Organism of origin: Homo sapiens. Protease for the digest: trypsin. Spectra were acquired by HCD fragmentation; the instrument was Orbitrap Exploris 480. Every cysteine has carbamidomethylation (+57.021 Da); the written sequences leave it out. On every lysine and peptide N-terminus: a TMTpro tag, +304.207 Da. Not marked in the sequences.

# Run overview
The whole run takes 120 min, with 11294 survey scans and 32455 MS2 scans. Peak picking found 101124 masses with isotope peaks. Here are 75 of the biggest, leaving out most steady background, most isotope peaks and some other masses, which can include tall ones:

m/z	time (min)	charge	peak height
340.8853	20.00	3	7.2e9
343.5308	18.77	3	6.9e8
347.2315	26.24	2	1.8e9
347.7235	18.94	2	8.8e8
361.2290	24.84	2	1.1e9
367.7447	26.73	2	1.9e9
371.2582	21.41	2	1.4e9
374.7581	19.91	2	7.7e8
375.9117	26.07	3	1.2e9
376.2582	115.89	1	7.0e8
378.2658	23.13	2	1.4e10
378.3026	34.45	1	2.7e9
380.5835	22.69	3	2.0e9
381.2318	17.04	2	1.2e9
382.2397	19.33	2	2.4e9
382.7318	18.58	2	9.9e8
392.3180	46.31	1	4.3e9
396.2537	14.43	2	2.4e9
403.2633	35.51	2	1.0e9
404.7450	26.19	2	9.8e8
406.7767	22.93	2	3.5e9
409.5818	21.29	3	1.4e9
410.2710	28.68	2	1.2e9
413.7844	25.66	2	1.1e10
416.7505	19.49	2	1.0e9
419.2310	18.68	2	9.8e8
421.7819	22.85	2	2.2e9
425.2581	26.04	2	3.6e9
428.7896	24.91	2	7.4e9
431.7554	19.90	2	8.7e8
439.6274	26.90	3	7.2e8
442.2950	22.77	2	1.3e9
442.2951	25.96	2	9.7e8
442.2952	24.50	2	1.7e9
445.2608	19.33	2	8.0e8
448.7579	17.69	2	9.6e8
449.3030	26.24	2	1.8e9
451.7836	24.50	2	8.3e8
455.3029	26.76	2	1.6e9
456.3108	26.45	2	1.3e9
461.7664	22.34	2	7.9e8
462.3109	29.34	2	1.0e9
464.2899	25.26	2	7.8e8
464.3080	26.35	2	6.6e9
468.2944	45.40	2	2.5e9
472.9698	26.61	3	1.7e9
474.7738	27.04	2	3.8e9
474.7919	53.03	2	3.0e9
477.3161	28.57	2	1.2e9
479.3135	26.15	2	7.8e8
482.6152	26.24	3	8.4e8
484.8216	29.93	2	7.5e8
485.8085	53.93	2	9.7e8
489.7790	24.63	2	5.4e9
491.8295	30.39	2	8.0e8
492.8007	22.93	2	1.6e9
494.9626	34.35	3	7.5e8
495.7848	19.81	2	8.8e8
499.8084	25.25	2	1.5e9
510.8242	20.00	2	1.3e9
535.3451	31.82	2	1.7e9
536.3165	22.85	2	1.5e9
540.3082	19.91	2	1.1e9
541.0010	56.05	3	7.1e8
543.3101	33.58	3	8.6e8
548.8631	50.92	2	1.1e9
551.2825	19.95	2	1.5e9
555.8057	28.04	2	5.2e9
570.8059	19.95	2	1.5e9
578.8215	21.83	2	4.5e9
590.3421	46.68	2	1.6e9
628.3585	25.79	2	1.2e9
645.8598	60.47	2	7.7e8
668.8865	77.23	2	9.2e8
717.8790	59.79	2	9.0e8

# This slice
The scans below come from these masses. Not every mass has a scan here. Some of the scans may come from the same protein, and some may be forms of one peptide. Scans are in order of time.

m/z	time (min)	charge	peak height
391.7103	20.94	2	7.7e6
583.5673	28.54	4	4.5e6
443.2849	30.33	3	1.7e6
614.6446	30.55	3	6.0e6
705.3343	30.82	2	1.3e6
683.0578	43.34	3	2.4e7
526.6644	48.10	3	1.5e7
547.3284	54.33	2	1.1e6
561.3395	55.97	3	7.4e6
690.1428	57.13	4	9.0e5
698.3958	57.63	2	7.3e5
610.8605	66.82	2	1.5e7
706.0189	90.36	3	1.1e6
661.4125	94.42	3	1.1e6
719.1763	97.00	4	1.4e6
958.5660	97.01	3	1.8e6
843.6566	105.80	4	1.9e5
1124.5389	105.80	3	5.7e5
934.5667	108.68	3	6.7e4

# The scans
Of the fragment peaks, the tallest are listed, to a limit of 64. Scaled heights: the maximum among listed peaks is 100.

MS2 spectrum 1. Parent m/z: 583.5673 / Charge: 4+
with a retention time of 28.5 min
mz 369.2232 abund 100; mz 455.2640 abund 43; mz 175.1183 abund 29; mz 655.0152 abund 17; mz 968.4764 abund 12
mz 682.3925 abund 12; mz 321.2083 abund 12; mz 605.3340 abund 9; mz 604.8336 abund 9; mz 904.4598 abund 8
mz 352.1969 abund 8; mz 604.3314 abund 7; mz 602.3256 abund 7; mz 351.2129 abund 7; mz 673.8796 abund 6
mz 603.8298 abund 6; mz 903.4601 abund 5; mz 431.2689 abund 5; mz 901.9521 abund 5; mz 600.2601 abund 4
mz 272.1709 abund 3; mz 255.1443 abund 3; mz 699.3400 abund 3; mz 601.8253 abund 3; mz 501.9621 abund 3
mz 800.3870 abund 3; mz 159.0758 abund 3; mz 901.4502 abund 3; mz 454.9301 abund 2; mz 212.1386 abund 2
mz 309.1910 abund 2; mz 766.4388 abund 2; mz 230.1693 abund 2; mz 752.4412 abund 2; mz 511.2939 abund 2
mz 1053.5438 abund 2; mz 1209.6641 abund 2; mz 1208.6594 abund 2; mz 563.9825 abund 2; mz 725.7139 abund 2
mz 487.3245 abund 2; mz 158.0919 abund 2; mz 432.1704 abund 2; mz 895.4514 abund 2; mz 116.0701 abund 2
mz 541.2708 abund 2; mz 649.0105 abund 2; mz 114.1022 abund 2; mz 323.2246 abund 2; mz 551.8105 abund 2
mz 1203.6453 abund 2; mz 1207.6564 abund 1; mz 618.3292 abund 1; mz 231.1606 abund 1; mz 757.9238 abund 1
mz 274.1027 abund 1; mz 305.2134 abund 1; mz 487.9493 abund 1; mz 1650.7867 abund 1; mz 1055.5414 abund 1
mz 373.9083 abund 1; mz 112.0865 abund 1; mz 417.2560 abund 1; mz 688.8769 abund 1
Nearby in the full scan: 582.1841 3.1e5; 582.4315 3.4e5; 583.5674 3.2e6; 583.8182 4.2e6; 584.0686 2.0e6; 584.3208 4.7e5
Identified fragments: 112.0865 is imm R-NH3, 158.0919 is y_1-NH3, 159.0758 is internal-TG, 175.1183 is y_1, 231.1606 is b_1^2, 255.1443 is y_2-NH3, 272.1709 is y_2, 274.1027 is internal-TGD, 305.2134 is whole tag, 351.2129 is y_3-H2O, 352.1969 is y_3-NH3, 369.2232 is y_3, 373.9083 is b_4^3, 455.2640 is b_6^3, 487.3245 is b_3-NH3^2, 511.2939 is b_8^3, 541.2708 is y_5, 563.9825 is b_10^3, 655.0152 is b_13^3, 673.8796 is b_6-NH3^2, 682.3925 is b_6^2, 699.3400 is y_7, 757.9238 is b_8-NH3^2, 766.4388 is b_8^2, 800.3870 is y_8, 968.4764 is y_10
Assignment: RPKEEDPATGTGDPPR, firm, 99%

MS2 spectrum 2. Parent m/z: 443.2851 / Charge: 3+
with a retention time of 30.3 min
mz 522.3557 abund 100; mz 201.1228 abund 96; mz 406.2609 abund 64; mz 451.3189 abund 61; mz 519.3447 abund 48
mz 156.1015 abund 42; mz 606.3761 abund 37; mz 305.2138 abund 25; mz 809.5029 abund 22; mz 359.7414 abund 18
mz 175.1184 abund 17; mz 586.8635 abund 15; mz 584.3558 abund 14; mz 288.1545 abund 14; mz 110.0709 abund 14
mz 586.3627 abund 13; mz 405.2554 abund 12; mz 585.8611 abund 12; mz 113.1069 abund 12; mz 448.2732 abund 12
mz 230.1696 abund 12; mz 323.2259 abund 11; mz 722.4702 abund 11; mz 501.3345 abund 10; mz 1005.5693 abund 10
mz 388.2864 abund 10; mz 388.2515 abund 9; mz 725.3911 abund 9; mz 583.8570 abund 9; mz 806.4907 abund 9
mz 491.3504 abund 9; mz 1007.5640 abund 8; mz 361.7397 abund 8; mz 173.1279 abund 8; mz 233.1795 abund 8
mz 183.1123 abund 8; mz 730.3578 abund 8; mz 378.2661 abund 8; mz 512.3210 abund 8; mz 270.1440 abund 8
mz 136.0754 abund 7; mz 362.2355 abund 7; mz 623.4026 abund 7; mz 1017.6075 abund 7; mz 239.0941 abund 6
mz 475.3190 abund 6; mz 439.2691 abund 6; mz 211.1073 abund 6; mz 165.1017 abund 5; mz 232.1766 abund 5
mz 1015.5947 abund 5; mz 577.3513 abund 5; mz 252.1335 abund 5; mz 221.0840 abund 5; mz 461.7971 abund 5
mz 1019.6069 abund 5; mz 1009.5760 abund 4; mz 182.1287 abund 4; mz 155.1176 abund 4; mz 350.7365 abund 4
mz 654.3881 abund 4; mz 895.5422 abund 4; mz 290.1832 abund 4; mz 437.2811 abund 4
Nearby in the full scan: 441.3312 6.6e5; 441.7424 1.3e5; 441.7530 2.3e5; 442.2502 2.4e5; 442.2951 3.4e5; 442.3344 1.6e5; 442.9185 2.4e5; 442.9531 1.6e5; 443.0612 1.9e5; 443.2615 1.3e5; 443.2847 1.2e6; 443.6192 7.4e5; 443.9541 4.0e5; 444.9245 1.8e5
Identified fragments: 173.1279 is internal-LS-CO, 183.1123 is internal-LS-H2O, 201.1228 is internal-LS, 270.1440 is internal-SLS-H2O, 288.1545 is internal-SLS, 305.2138 is whole tag, 361.7397 is y_4^2, 378.2661 is a_1, 405.2554 is y_5^2, 406.2609 is b_1, 437.2811 is p-H2O^3, 451.3189 is y_1, 461.7971 is y_6^2, 491.3504 is a_2, 501.3345 is b_2-H2O, 519.3447 is b_2, 522.3557 is y_2, 606.3761 is b_3, 722.4702 is y_4, 806.4907 is b_5, 809.5029 is y_5
Assignment: TLSLSAK, good, 95%

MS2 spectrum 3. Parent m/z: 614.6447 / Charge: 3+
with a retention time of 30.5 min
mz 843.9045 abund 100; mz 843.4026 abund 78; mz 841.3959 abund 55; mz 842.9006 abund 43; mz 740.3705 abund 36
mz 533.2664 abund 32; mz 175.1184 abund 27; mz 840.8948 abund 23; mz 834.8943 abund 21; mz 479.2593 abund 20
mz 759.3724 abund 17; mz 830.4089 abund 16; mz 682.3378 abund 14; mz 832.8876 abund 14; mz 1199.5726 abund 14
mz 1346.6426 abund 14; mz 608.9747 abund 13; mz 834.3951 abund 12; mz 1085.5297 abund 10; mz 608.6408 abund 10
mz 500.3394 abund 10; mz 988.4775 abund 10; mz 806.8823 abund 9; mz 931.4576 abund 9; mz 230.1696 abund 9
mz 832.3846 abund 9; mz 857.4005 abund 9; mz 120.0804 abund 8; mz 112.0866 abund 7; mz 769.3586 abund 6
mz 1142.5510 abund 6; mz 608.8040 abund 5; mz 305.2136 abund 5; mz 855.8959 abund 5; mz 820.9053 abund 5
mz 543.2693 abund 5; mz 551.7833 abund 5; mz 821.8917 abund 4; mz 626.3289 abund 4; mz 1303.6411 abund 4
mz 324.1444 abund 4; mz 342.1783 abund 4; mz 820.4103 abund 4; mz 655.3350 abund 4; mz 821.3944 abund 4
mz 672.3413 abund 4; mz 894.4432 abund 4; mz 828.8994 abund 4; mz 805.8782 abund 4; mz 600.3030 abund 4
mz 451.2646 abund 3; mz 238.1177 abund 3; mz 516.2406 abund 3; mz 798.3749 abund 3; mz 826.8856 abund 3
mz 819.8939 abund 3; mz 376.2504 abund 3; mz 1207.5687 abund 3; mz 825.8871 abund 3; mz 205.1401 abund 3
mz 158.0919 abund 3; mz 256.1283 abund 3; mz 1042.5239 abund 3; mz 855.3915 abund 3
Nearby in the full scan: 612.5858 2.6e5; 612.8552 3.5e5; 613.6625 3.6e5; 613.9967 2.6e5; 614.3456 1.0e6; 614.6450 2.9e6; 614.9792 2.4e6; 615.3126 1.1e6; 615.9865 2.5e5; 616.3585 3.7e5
Identified fragments: none
Assignment: no peptide assigned

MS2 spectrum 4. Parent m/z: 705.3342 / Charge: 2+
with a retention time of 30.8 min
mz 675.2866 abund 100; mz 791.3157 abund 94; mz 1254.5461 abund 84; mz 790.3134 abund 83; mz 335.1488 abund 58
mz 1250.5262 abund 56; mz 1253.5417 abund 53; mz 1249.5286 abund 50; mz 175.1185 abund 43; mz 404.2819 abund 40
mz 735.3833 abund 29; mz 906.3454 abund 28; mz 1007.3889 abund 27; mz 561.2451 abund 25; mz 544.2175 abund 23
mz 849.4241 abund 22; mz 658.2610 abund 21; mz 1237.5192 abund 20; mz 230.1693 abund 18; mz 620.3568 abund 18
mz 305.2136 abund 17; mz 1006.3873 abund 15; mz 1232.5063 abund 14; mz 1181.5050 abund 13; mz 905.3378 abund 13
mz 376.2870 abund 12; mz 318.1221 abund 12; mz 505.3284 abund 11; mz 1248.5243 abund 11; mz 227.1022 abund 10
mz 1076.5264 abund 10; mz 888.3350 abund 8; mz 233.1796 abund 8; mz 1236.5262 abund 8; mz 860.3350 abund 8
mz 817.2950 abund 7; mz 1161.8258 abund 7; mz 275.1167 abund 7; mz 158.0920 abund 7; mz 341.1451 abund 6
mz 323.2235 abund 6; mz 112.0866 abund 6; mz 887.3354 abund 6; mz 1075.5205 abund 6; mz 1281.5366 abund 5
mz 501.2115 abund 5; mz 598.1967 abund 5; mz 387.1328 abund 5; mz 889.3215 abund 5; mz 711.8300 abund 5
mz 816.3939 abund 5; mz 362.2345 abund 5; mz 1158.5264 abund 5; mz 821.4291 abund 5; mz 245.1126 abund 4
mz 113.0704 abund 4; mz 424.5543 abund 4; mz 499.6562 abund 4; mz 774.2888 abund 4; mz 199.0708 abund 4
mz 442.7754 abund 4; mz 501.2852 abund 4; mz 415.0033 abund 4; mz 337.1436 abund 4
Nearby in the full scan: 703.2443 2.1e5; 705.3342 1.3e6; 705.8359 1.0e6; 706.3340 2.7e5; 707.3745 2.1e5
Identified fragments: 112.0866 is imm R-NH3, 158.0920 is y_1-NH3, 175.1185 is y_1, 227.1022 is internal-PE, 305.2136 is whole tag, 318.1221 is y_2-NH3, 335.1488 is y_2, 341.1451 is internal-NPE, 376.2870 is a_1, 387.1328 is internal-PEC, 404.2819 is b_1, 505.3284 is b_2, 544.2175 is y_4-NH3, 561.2451 is y_4, 620.3568 is b_3, 658.2610 is y_5-NH3, 675.2866 is y_5, 735.3833 is b_4, 790.3134 is y_6, 821.4291 is a_5, 849.4241 is b_5, 887.3354 is y_7-H2O, 905.3378 is y_7, 1006.3873 is y_8, 1075.5205 is b_7
Assignment: VTN[+0.9840]DNPECR, firm, 99%

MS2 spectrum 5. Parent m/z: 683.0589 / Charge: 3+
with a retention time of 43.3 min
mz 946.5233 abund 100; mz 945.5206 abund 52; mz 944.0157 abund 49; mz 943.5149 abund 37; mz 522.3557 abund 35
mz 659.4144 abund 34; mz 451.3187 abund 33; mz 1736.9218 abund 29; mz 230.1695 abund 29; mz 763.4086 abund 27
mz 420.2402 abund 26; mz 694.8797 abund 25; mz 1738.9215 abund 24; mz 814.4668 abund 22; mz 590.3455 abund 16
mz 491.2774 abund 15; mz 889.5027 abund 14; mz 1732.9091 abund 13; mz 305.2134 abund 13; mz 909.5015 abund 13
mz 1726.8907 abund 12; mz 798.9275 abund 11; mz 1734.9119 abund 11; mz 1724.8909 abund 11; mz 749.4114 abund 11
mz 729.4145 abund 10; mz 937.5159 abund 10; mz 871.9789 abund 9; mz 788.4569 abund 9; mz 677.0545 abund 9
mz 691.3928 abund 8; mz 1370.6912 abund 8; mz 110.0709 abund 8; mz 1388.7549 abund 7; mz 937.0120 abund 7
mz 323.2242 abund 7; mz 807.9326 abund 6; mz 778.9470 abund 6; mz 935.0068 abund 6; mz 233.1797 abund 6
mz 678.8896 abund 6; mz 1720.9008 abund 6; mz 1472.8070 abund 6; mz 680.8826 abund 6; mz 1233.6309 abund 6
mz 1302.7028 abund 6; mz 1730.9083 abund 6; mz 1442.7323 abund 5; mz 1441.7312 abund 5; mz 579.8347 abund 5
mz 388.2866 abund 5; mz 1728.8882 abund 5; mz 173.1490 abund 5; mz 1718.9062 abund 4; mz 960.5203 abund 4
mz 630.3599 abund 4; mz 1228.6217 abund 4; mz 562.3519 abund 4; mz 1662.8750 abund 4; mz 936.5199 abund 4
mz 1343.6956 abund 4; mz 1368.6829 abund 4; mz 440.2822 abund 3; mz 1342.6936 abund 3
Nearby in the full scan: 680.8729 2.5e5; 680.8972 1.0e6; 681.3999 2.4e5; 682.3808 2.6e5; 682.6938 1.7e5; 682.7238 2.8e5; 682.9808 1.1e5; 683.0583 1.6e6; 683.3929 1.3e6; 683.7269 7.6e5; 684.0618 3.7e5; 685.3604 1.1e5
Identified fragments: 110.0709 is imm H, 305.2134 is whole tag, 451.3187 is y_1, 522.3557 is y_2, 659.4144 is y_3, 677.0545 is p-H2O^3, 763.4086 is b_11^2, 788.4569 is y_4, 798.9275 is b_12^2, 1388.7549 is b_10
Assignment: LLEQGTLAEEHAK, tentative, 60%

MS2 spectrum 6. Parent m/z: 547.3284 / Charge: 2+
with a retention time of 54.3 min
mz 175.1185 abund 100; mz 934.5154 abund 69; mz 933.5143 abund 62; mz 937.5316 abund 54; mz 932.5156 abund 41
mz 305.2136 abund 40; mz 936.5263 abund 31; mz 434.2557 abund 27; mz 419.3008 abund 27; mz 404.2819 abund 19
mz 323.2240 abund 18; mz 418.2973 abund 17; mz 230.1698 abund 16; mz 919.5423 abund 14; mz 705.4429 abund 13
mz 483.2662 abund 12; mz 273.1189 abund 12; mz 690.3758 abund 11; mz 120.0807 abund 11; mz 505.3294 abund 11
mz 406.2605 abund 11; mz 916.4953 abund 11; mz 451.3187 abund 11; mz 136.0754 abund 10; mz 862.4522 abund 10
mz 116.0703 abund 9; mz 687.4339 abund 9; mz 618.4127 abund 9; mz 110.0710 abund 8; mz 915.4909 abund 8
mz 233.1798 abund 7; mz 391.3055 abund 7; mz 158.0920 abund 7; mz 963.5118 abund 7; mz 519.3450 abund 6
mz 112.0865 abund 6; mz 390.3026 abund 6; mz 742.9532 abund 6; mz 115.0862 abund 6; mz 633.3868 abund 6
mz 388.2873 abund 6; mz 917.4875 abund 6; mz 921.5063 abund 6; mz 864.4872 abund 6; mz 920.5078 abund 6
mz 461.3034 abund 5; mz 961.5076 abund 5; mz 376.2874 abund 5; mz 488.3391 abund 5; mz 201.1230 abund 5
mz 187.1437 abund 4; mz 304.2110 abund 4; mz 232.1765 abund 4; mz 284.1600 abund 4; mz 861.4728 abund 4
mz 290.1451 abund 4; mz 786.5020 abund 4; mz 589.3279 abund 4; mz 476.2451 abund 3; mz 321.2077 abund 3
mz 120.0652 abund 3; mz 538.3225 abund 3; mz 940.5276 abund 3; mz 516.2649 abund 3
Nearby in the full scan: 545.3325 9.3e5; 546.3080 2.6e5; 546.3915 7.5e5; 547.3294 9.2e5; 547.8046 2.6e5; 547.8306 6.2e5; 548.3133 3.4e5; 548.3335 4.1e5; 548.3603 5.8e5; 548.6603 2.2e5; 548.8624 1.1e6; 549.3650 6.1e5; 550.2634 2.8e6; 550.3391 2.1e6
Identified fragments: 112.0865 is imm R-NH3, 158.0920 is y_1-NH3, 175.1185 is y_1, 273.1189 is y_2-NH3, 290.1451 is y_2, 305.2136 is whole tag, 376.2874 is a_1, 404.2819 is b_1, 476.2451 is y_4, 505.3294 is b_2, 538.3225 is p-H2O^2, 589.3279 is y_5, 618.4127 is b_3, 687.4339 is b_4-H2O, 690.3758 is y_6, 705.4429 is b_4, 786.5020 is b_5-H2O, 919.5423 is b_6
Assignment: VTISVDR, firm, 99%

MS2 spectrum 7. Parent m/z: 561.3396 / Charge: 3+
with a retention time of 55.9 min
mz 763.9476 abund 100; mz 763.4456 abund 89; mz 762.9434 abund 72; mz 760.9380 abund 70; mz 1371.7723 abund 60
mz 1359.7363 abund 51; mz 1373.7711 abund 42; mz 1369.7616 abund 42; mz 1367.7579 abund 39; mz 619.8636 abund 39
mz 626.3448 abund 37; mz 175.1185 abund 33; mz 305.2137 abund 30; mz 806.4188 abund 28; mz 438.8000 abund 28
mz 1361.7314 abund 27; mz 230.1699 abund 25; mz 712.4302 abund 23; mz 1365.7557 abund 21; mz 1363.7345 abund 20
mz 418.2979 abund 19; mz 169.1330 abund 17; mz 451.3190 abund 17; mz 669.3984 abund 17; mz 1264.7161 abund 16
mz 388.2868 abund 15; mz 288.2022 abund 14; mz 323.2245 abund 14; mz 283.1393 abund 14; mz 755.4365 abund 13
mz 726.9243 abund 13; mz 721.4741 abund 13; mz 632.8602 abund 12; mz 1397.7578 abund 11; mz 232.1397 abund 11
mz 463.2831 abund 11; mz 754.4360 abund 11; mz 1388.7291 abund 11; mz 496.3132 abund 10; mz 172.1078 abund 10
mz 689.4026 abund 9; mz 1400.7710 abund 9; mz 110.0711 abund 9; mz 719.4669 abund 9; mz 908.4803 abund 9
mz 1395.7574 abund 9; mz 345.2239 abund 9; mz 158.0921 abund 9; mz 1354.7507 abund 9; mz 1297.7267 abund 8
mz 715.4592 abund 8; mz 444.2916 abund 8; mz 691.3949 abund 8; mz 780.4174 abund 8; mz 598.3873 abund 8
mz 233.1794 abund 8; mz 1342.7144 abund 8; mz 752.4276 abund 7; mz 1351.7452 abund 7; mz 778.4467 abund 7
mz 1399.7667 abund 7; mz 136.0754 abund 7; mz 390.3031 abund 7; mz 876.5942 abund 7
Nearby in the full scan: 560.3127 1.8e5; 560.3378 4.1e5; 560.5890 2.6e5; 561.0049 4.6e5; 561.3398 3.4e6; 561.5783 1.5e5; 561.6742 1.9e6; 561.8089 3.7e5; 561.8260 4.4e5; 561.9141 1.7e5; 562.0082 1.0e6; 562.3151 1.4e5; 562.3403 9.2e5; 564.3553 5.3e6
Identified fragments: 158.0921 is y_1-NH3, 175.1185 is y_1, 232.1397 is y_2, 305.2137 is whole tag, 345.2239 is y_3, 390.3031 is a_1, 418.2979 is b_1, 438.8000 is y_5^2, 444.2916 is y_4, 496.3132 is y_6^2, 619.8636 is b_6^2, 632.8602 is y_9^2, 669.3984 is b_7^2, 691.3949 is b_4, 806.4188 is b_5, 876.5942 is y_5, 1264.7161 is y_9
Assignment: LGSEDKVLGR, firm, 99%

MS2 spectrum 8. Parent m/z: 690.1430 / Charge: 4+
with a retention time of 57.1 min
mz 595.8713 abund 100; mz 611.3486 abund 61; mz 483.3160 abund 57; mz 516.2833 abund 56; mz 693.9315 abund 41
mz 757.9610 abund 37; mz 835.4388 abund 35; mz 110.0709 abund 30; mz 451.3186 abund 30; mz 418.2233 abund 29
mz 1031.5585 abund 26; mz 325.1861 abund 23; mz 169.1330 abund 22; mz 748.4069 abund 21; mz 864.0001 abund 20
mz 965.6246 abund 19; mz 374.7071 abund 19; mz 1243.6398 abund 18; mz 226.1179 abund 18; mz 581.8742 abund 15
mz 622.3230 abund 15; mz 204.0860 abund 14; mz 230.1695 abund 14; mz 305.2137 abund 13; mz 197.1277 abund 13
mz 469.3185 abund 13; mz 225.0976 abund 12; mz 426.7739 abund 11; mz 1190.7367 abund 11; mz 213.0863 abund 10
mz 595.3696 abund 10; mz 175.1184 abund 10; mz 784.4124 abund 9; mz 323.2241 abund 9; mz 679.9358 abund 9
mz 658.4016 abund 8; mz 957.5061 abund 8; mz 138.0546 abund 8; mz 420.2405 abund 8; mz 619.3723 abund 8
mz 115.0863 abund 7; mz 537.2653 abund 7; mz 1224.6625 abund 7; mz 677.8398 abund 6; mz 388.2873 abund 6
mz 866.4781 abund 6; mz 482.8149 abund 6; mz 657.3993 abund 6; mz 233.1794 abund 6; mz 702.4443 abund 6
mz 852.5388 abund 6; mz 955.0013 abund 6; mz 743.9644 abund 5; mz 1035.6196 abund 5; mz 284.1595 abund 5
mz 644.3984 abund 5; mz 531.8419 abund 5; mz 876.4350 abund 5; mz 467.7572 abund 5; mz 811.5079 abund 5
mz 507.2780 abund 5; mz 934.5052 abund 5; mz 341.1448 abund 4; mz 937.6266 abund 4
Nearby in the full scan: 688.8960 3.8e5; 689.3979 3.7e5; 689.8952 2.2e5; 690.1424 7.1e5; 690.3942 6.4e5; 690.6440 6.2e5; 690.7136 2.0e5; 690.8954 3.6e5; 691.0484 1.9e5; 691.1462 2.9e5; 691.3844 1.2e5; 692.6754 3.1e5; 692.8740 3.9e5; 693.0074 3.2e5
Identified fragments: 110.0709 is imm H, 169.1330 is internal-PV-CO, 197.1277 is internal-PV, 213.0863 is internal-PD, 225.0976 is internal-SH, 226.1179 is internal-PQ, 284.1595 is internal-PVS, 305.2137 is whole tag, 325.1861 is internal-QPV, 341.1448 is internal-QPD, 374.7071 is y_3^2, 418.2233 is y_4^2, 420.2405 is b_1, 426.7739 is b_2^2, 451.3186 is y_1, 467.7572 is y_5^2, 483.3160 is b_3^2, 507.2780 is y_6-H2O^2, 516.2833 is y_6^2, 531.8419 is b_4^2, 537.2653 is internal-PVQPD, 595.8713 is b_5^2, 611.3486 is y_2, 622.3230 is y_8^2, 644.3984 is b_6^2, 677.8398 is y_9-NH3^2, 693.9315 is b_7^2, 748.4069 is y_3, 757.9610 is b_8^2, 784.4124 is y_11^2, 835.4388 is y_4, 852.5388 is b_2, 864.0001 is b_10^2, 934.5052 is y_5, 937.6266 is a_3, 965.6246 is b_3, 1031.5585 is y_6, 1190.7367 is b_5, 1243.6398 is y_8
Assignment: DKLPQPVQPDPVSHCK, firm, 99%

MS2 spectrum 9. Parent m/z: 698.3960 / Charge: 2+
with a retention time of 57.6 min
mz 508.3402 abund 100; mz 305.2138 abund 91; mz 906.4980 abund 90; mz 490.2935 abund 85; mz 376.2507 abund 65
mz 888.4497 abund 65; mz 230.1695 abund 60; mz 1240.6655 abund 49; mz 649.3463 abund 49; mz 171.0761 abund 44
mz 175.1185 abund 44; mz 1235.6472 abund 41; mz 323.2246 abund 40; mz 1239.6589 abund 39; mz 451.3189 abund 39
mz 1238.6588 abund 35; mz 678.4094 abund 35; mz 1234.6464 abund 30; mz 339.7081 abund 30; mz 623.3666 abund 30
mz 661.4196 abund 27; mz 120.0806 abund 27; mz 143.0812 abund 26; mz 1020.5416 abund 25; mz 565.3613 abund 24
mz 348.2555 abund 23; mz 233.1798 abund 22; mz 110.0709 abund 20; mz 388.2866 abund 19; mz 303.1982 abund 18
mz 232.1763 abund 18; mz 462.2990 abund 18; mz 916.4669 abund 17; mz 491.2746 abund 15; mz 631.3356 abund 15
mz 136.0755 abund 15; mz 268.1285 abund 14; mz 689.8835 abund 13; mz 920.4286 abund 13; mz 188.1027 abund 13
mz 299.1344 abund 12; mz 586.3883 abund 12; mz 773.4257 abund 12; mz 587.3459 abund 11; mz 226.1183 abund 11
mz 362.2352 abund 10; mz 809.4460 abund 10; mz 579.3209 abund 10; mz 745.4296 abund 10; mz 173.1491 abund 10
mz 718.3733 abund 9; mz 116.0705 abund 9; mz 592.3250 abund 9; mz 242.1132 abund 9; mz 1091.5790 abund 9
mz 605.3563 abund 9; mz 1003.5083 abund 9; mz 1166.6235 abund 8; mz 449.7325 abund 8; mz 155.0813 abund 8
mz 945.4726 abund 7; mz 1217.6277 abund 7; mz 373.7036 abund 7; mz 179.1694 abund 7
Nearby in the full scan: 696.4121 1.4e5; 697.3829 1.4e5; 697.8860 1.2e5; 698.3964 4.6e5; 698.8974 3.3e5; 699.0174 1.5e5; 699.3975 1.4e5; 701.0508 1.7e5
Identified fragments: 305.2138 is whole tag, 348.2555 is a_1, 376.2507 is b_1, 451.3189 is y_1, 462.2990 is a_2, 490.2935 is b_2, 508.3402 is y_2, 587.3459 is b_3, 605.3563 is y_3-H2O, 623.3666 is y_3, 689.8835 is p-NH3^2, 745.4296 is a_4, 773.4257 is b_4, 809.4460 is y_4, 888.4497 is b_5, 906.4980 is y_5, 945.4726 is b_6, 1003.5083 is y_6-NH3, 1020.5416 is y_6
Assignment: ANPWDGK, firm, 99%

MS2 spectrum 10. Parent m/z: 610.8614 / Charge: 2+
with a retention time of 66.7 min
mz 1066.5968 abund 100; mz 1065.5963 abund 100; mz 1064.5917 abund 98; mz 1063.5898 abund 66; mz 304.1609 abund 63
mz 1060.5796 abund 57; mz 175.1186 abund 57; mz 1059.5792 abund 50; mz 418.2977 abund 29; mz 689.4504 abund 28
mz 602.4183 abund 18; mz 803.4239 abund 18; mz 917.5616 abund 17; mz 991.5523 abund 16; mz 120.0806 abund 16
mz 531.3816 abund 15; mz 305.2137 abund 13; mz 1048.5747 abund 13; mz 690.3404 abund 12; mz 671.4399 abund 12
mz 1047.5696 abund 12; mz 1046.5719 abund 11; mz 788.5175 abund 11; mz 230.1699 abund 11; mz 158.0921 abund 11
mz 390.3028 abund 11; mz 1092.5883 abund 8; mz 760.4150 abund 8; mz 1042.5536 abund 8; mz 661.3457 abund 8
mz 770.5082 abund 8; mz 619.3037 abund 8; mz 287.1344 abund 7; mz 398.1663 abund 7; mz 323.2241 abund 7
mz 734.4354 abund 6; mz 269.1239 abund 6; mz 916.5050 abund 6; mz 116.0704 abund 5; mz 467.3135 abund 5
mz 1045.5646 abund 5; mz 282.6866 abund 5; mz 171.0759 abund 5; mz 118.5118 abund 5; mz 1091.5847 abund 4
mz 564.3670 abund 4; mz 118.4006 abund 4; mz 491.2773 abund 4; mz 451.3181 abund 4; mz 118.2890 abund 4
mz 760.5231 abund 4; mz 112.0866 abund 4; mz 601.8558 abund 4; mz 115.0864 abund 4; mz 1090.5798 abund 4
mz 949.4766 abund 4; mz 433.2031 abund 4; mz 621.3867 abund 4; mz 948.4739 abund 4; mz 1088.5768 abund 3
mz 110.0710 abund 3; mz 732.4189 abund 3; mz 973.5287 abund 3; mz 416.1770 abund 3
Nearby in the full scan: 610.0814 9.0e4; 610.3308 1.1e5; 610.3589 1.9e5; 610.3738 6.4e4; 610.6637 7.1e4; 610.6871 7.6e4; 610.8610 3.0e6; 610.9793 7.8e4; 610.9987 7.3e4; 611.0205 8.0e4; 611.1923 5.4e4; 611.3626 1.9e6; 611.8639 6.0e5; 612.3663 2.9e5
Identified fragments: 112.0866 is imm R-NH3, 158.0921 is y_1-NH3, 175.1186 is y_1, 287.1344 is y_2-NH3, 304.1609 is y_2, 305.2137 is whole tag, 390.3028 is a_1, 416.1770 is y_3-NH3, 418.2977 is b_1, 433.2031 is y_3, 531.3816 is b_2, 601.8558 is p-H2O^2, 602.4183 is b_3, 619.3037 is y_5, 671.4399 is b_4-H2O, 689.4504 is b_4, 690.3404 is y_6, 760.5231 is a_5, 770.5082 is b_5-H2O, 788.5175 is b_5, 803.4239 is y_7, 917.5616 is b_6
Assignment: LLASVEER, firm, 99%

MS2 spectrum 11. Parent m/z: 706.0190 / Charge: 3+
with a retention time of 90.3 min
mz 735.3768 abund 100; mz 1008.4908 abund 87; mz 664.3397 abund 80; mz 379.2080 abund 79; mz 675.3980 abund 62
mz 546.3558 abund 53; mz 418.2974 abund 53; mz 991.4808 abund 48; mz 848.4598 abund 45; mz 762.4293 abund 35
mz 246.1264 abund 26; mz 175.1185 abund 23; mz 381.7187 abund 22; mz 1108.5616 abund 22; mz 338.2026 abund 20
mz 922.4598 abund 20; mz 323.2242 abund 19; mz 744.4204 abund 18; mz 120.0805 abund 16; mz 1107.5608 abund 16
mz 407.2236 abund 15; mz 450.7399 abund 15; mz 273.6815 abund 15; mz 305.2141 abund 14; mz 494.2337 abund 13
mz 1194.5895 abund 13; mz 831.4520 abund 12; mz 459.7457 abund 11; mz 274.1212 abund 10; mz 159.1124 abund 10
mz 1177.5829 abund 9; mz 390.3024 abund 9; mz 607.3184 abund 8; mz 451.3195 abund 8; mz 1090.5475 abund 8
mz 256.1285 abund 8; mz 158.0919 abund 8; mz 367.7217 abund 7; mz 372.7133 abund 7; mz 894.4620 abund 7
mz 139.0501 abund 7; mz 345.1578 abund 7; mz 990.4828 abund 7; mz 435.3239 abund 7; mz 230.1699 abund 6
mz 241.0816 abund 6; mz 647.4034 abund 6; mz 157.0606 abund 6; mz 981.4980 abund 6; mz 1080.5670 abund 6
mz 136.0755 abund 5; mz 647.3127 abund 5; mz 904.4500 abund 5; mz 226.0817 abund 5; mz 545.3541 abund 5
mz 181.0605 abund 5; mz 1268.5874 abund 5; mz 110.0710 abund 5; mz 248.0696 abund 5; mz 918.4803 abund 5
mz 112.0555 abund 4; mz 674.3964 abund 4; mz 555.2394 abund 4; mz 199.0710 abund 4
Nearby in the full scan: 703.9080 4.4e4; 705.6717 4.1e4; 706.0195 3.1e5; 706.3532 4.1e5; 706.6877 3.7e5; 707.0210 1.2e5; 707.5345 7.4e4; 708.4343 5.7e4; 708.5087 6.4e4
Identified fragments: 120.0805 is imm F, 158.0919 is y_1-NH3, 175.1185 is y_1, 246.1264 is internal-CL-CO, 248.0696 is internal-SC, 274.1212 is internal-CL, 305.2141 is whole tag, 345.1578 is internal-CLA, 379.2080 is y_3, 390.3024 is a_1, 418.2974 is b_1, 494.2337 is y_4, 546.3558 is b_2, 607.3184 is y_5, 647.3127 is y_6-NH3, 647.4034 is a_3, 664.3397 is y_6, 675.3980 is b_3, 735.3768 is y_7, 744.4204 is b_4-H2O, 762.4293 is b_4, 848.4598 is y_8, 894.4620 is a_5, 904.4500 is b_5-H2O, 922.4598 is b_5, 990.4828 is y_9-H2O, 991.4808 is b_6-H2O, 1008.4908 is y_9, 1080.5670 is a_7, 1090.5475 is b_7-H2O, 1107.5608 is y_10, 1108.5616 is b_7, 1194.5895 is y_11, 1268.5874 is b_8
Assignment: LQESCSVCLAGLDGFR, firm, 99%

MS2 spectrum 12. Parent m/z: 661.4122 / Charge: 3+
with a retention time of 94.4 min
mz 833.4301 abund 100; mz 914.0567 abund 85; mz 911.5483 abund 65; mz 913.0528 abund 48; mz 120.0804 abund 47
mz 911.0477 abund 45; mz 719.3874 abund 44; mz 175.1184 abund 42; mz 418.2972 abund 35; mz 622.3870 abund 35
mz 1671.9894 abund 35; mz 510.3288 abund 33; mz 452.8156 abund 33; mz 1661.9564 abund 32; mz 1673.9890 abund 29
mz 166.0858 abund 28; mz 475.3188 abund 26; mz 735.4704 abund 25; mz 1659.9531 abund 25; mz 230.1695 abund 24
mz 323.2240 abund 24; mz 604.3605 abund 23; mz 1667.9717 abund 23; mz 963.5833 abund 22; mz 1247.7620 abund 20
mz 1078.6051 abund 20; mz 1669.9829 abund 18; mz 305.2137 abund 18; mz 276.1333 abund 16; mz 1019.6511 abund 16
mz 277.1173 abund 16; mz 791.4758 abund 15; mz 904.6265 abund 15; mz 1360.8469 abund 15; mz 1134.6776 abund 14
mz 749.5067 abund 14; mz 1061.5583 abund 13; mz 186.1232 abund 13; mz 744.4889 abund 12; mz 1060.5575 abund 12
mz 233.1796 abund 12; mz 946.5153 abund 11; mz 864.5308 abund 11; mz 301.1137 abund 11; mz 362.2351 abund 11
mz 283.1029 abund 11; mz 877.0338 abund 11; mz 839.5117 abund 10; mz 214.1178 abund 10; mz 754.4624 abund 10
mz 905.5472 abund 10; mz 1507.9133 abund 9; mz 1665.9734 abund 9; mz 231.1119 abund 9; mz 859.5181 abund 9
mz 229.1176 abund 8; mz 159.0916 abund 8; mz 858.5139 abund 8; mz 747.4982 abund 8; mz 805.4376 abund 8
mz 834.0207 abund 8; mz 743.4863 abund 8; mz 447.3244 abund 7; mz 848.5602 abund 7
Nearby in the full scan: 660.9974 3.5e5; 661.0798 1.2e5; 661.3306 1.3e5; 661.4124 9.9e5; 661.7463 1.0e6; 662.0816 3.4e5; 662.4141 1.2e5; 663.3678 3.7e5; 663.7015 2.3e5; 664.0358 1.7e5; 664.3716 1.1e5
Identified fragments: none
Assignment: unknown

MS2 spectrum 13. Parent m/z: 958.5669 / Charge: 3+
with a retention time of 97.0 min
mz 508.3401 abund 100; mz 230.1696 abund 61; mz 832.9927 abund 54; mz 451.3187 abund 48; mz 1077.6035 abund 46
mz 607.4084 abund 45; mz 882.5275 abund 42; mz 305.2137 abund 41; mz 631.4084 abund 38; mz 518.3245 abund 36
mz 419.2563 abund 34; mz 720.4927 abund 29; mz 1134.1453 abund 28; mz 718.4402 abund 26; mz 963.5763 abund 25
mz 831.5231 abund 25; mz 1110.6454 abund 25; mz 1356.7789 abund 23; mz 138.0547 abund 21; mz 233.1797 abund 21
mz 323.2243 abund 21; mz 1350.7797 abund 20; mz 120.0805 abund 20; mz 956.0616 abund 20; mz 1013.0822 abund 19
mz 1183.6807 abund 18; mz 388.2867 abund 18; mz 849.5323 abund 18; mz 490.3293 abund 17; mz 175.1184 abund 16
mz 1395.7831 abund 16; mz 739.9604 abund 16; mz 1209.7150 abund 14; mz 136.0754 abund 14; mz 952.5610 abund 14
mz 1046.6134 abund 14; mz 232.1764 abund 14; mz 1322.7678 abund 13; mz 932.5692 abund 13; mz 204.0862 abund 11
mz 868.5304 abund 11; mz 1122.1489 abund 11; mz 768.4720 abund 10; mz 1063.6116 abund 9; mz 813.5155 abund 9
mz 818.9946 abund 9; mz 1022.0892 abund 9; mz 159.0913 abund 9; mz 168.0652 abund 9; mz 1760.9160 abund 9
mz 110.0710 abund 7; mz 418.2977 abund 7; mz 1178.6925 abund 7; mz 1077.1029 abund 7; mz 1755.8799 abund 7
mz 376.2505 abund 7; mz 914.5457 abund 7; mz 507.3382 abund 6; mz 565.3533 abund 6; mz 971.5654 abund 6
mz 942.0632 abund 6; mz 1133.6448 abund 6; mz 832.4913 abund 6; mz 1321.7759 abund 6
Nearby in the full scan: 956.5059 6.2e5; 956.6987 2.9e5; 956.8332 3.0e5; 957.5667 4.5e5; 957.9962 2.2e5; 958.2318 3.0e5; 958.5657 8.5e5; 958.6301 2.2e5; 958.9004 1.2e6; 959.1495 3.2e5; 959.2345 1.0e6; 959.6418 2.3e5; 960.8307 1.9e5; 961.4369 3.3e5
Identified fragments: 120.0805 is imm F, 305.2137 is whole tag, 419.2563 is b_1, 451.3187 is y_1, 490.3293 is a_2, 508.3401 is y_2, 518.3245 is b_2, 607.4084 is y_3, 631.4084 is b_3, 718.4402 is b_4, 720.4927 is y_4, 739.9604 is b_8^2, 768.4720 is b_9^2, 813.5155 is b_5-H2O, 831.5231 is b_5, 832.9927 is b_10^2, 849.5323 is y_5, 882.5275 is b_11^2, 914.5457 is y_11^2, 932.5692 is b_6, 952.5610 is p-H2O^3, 956.0616 is b_12^2, 963.5763 is y_6, 971.5654 is y_12^2, 1013.0822 is b_13^2, 1022.0892 is y_13^2, 1046.6134 is b_7, 1077.6035 is b_14^2, 1110.6454 is y_7, 1122.1489 is y_15^2, 1134.1453 is b_15^2, 1178.6925 is y_16^2, 1183.6807 is b_16^2, 1209.7150 is y_8, 1395.7831 is y_10
Assignment: NVLSLTNKGEVFNELVGK, firm, 99%

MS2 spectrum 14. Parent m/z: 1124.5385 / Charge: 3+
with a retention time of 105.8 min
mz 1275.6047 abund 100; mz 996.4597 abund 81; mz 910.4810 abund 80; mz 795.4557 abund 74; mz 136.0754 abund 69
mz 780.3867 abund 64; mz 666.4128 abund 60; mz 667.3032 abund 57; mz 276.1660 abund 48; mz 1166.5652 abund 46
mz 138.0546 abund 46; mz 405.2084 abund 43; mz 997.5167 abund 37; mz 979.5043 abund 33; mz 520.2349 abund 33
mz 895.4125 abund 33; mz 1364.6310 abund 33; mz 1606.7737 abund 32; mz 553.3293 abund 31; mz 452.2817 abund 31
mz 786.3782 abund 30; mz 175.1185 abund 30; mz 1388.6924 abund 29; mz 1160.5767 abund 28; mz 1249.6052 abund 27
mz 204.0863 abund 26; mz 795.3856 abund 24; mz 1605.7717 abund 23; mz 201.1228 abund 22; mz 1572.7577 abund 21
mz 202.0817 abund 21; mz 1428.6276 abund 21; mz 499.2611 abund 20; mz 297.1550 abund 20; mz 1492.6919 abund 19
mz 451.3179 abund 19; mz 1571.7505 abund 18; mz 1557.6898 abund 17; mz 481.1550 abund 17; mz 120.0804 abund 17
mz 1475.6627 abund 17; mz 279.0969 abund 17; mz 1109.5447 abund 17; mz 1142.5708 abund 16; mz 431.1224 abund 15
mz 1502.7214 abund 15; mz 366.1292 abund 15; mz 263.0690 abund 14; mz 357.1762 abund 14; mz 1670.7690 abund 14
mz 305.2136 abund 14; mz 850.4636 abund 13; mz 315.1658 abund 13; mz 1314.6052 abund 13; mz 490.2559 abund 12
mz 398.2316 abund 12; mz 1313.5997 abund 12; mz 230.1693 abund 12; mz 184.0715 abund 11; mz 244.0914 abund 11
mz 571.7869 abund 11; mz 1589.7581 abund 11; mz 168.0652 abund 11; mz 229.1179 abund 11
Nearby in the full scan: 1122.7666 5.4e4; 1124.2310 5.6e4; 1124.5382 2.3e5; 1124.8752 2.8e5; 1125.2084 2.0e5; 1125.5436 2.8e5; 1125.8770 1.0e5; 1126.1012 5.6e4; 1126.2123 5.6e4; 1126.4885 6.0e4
Identified fragments: 120.0804 is imm F, 136.0754 is imm Y, 175.1185 is y_1, 184.0715 is internal-NS-H2O, 201.1228 is internal-SI, 202.0817 is internal-NS, 229.1179 is internal-DL, 244.0914 is internal-QD, 263.0690 is internal-DM[+15.9949], 276.1660 is y_2, 279.0969 is internal-YD, 297.1550 is internal-LNS-H2O, 305.2136 is whole tag, 315.1658 is internal-LNS, 357.1762 is internal-LQD, 366.1292 is internal-DSY, 405.2084 is y_3, 452.2817 is b_1, 481.1550 is internal-DSYD, 520.2349 is y_4, 553.3293 is b_2, 666.4128 is b_3, 667.3032 is y_5, 780.3867 is y_6, 795.4557 is b_4, 895.4125 is y_7, 910.4810 is b_5, 979.5043 is b_6-H2O, 996.4597 is y_8, 997.5167 is b_6, 1109.5447 is y_9, 1142.5708 is b_7-H2O, 1160.5767 is b_7, 1166.5652 is y_10, 1249.6052 is y_11-CH4SO, 1275.6047 is b_8, 1313.5997 is y_11, 1314.6052 is y_11 M+1, 1364.6310 is y_12-CH4SO, 1388.6924 is b_9, 1428.6276 is y_12, 1492.6919 is y_13-CH4SO, 1502.7214 is b_10, 1571.7505 is b_11-H2O, 1572.7577 is b_11-H2O M+1, 1589.7581 is b_11, 1605.7717 is y_14-CH4SO, 1606.7737 is y_14-CH4SO M+1
Assignment: FTLEDSYDLNSILQDM[+15.9949]GITDIFDETR, firm, 99%

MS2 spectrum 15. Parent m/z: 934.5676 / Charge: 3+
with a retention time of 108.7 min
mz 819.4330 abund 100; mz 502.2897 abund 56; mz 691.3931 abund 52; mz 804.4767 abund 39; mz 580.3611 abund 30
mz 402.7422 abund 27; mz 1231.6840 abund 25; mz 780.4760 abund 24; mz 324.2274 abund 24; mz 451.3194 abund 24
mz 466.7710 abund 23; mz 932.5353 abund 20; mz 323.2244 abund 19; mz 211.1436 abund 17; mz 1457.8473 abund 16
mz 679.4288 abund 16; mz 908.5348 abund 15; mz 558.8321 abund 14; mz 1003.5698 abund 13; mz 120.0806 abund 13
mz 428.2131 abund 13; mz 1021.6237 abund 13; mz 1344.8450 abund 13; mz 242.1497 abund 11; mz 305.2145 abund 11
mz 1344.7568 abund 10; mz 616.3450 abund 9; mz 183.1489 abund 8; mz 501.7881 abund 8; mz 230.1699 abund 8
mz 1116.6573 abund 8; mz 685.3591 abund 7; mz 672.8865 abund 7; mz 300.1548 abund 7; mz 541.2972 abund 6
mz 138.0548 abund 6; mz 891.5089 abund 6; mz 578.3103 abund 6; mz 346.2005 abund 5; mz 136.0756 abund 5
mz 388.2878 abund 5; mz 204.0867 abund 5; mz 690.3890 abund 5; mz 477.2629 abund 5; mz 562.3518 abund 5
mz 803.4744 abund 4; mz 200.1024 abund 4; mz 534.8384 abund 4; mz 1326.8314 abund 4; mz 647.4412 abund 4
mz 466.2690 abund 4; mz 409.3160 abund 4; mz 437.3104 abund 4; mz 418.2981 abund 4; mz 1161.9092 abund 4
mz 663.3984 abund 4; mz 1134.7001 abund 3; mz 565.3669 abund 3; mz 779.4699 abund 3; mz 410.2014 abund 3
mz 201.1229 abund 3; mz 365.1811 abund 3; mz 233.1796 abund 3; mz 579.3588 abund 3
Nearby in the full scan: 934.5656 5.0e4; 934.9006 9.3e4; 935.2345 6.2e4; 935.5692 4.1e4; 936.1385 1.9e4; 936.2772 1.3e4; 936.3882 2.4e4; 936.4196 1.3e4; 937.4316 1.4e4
Identified fragments: 183.1489 is internal-LP-CO, 200.1024 is internal-QA, 201.1229 is internal-TV, 211.1436 is internal-LP, 242.1497 is internal-LQ, 300.1548 is internal-ALD, 305.2145 is whole tag, 324.2274 is internal-LLP, 428.2131 is internal-QALD, 437.3104 is internal-LLPL, 451.3194 is y_1, 477.2629 is b_2, 562.3518 is y_2-H2O, 565.3669 is internal-PLLIQ, 578.3103 is b_3, 580.3611 is y_2, 663.3984 is a_4, 679.4288 is y_3, 691.3931 is b_4, 780.4760 is y_4, 804.4767 is b_5, 891.5089 is y_5-NH3, 908.5348 is y_5, 932.5353 is b_6, 1003.5698 is b_7, 1021.6237 is y_6, 1116.6573 is b_8, 1134.7001 is y_7, 1231.6840 is b_9, 1326.8314 is y_9-H2O, 1344.7568 is b_10, 1344.8450 is y_9, 1457.8473 is b_11
Assignment: GDTLLQALDLLPLLIQTVEK, firm, 99%

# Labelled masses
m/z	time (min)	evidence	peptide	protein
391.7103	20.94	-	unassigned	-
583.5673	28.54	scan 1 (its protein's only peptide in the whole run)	RPKEEDPATGTGDPPR	USP5 (rests on one peptide)
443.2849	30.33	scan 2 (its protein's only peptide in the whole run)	TLSLSAK	UNC13C (rests on one peptide)
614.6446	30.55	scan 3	unassigned	-
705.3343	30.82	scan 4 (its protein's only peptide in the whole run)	VTN[+0.9840]DNPECR	CCN1 (rests on one peptide)
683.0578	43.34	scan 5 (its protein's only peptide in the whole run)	LLEQGTLAEEHAK (uncertain)	MAPK4, if the peptide is right (rests on one peptide)
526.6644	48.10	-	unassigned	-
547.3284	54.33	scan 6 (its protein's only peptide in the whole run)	VTISVDR	IGHV4-30-2 (rests on one peptide)
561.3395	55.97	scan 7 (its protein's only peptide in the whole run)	LGSEDKVLGR	RARRES2 (rests on one peptide)
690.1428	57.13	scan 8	DKLPQPVQPDPVSHCK	ITGB1
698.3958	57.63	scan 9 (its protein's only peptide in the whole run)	ANPWDGK	AKR7A2 (rests on one peptide)
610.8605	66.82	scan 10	LLASVEER	EMILIN1
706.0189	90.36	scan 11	LQESCSVCLAGLDGFR	EMILIN1
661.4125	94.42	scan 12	unassigned	-
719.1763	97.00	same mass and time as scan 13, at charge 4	NVLSLTNKGEVFNELVGK	ITGB1
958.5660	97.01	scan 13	NVLSLTNKGEVFNELVGK	ITGB1
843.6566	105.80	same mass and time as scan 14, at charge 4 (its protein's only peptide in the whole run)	FTLEDSYDLNSILQDM[+15.9949]GITDIFDETR	SERPINB12 (rests on one peptide)
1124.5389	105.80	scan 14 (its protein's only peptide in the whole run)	FTLEDSYDLNSILQDM[+15.9949]GITDIFDETR	SERPINB12 (rests on one peptide)
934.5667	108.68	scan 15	GDTLLQALDLLPLLIQTVEK	GCN1

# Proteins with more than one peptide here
- Scans 8 and 13: 2 peptides of Integrin beta-1 (ITGB1, P05556). These scans cover residues 221-238 and 677-692 of its 798 residues.
- Scans 10 and 11: 2 peptides of EMILIN-1 (EMILIN1, Q9Y6C2). These scans cover residues 298-313 and 329-336 of its 1016 residues.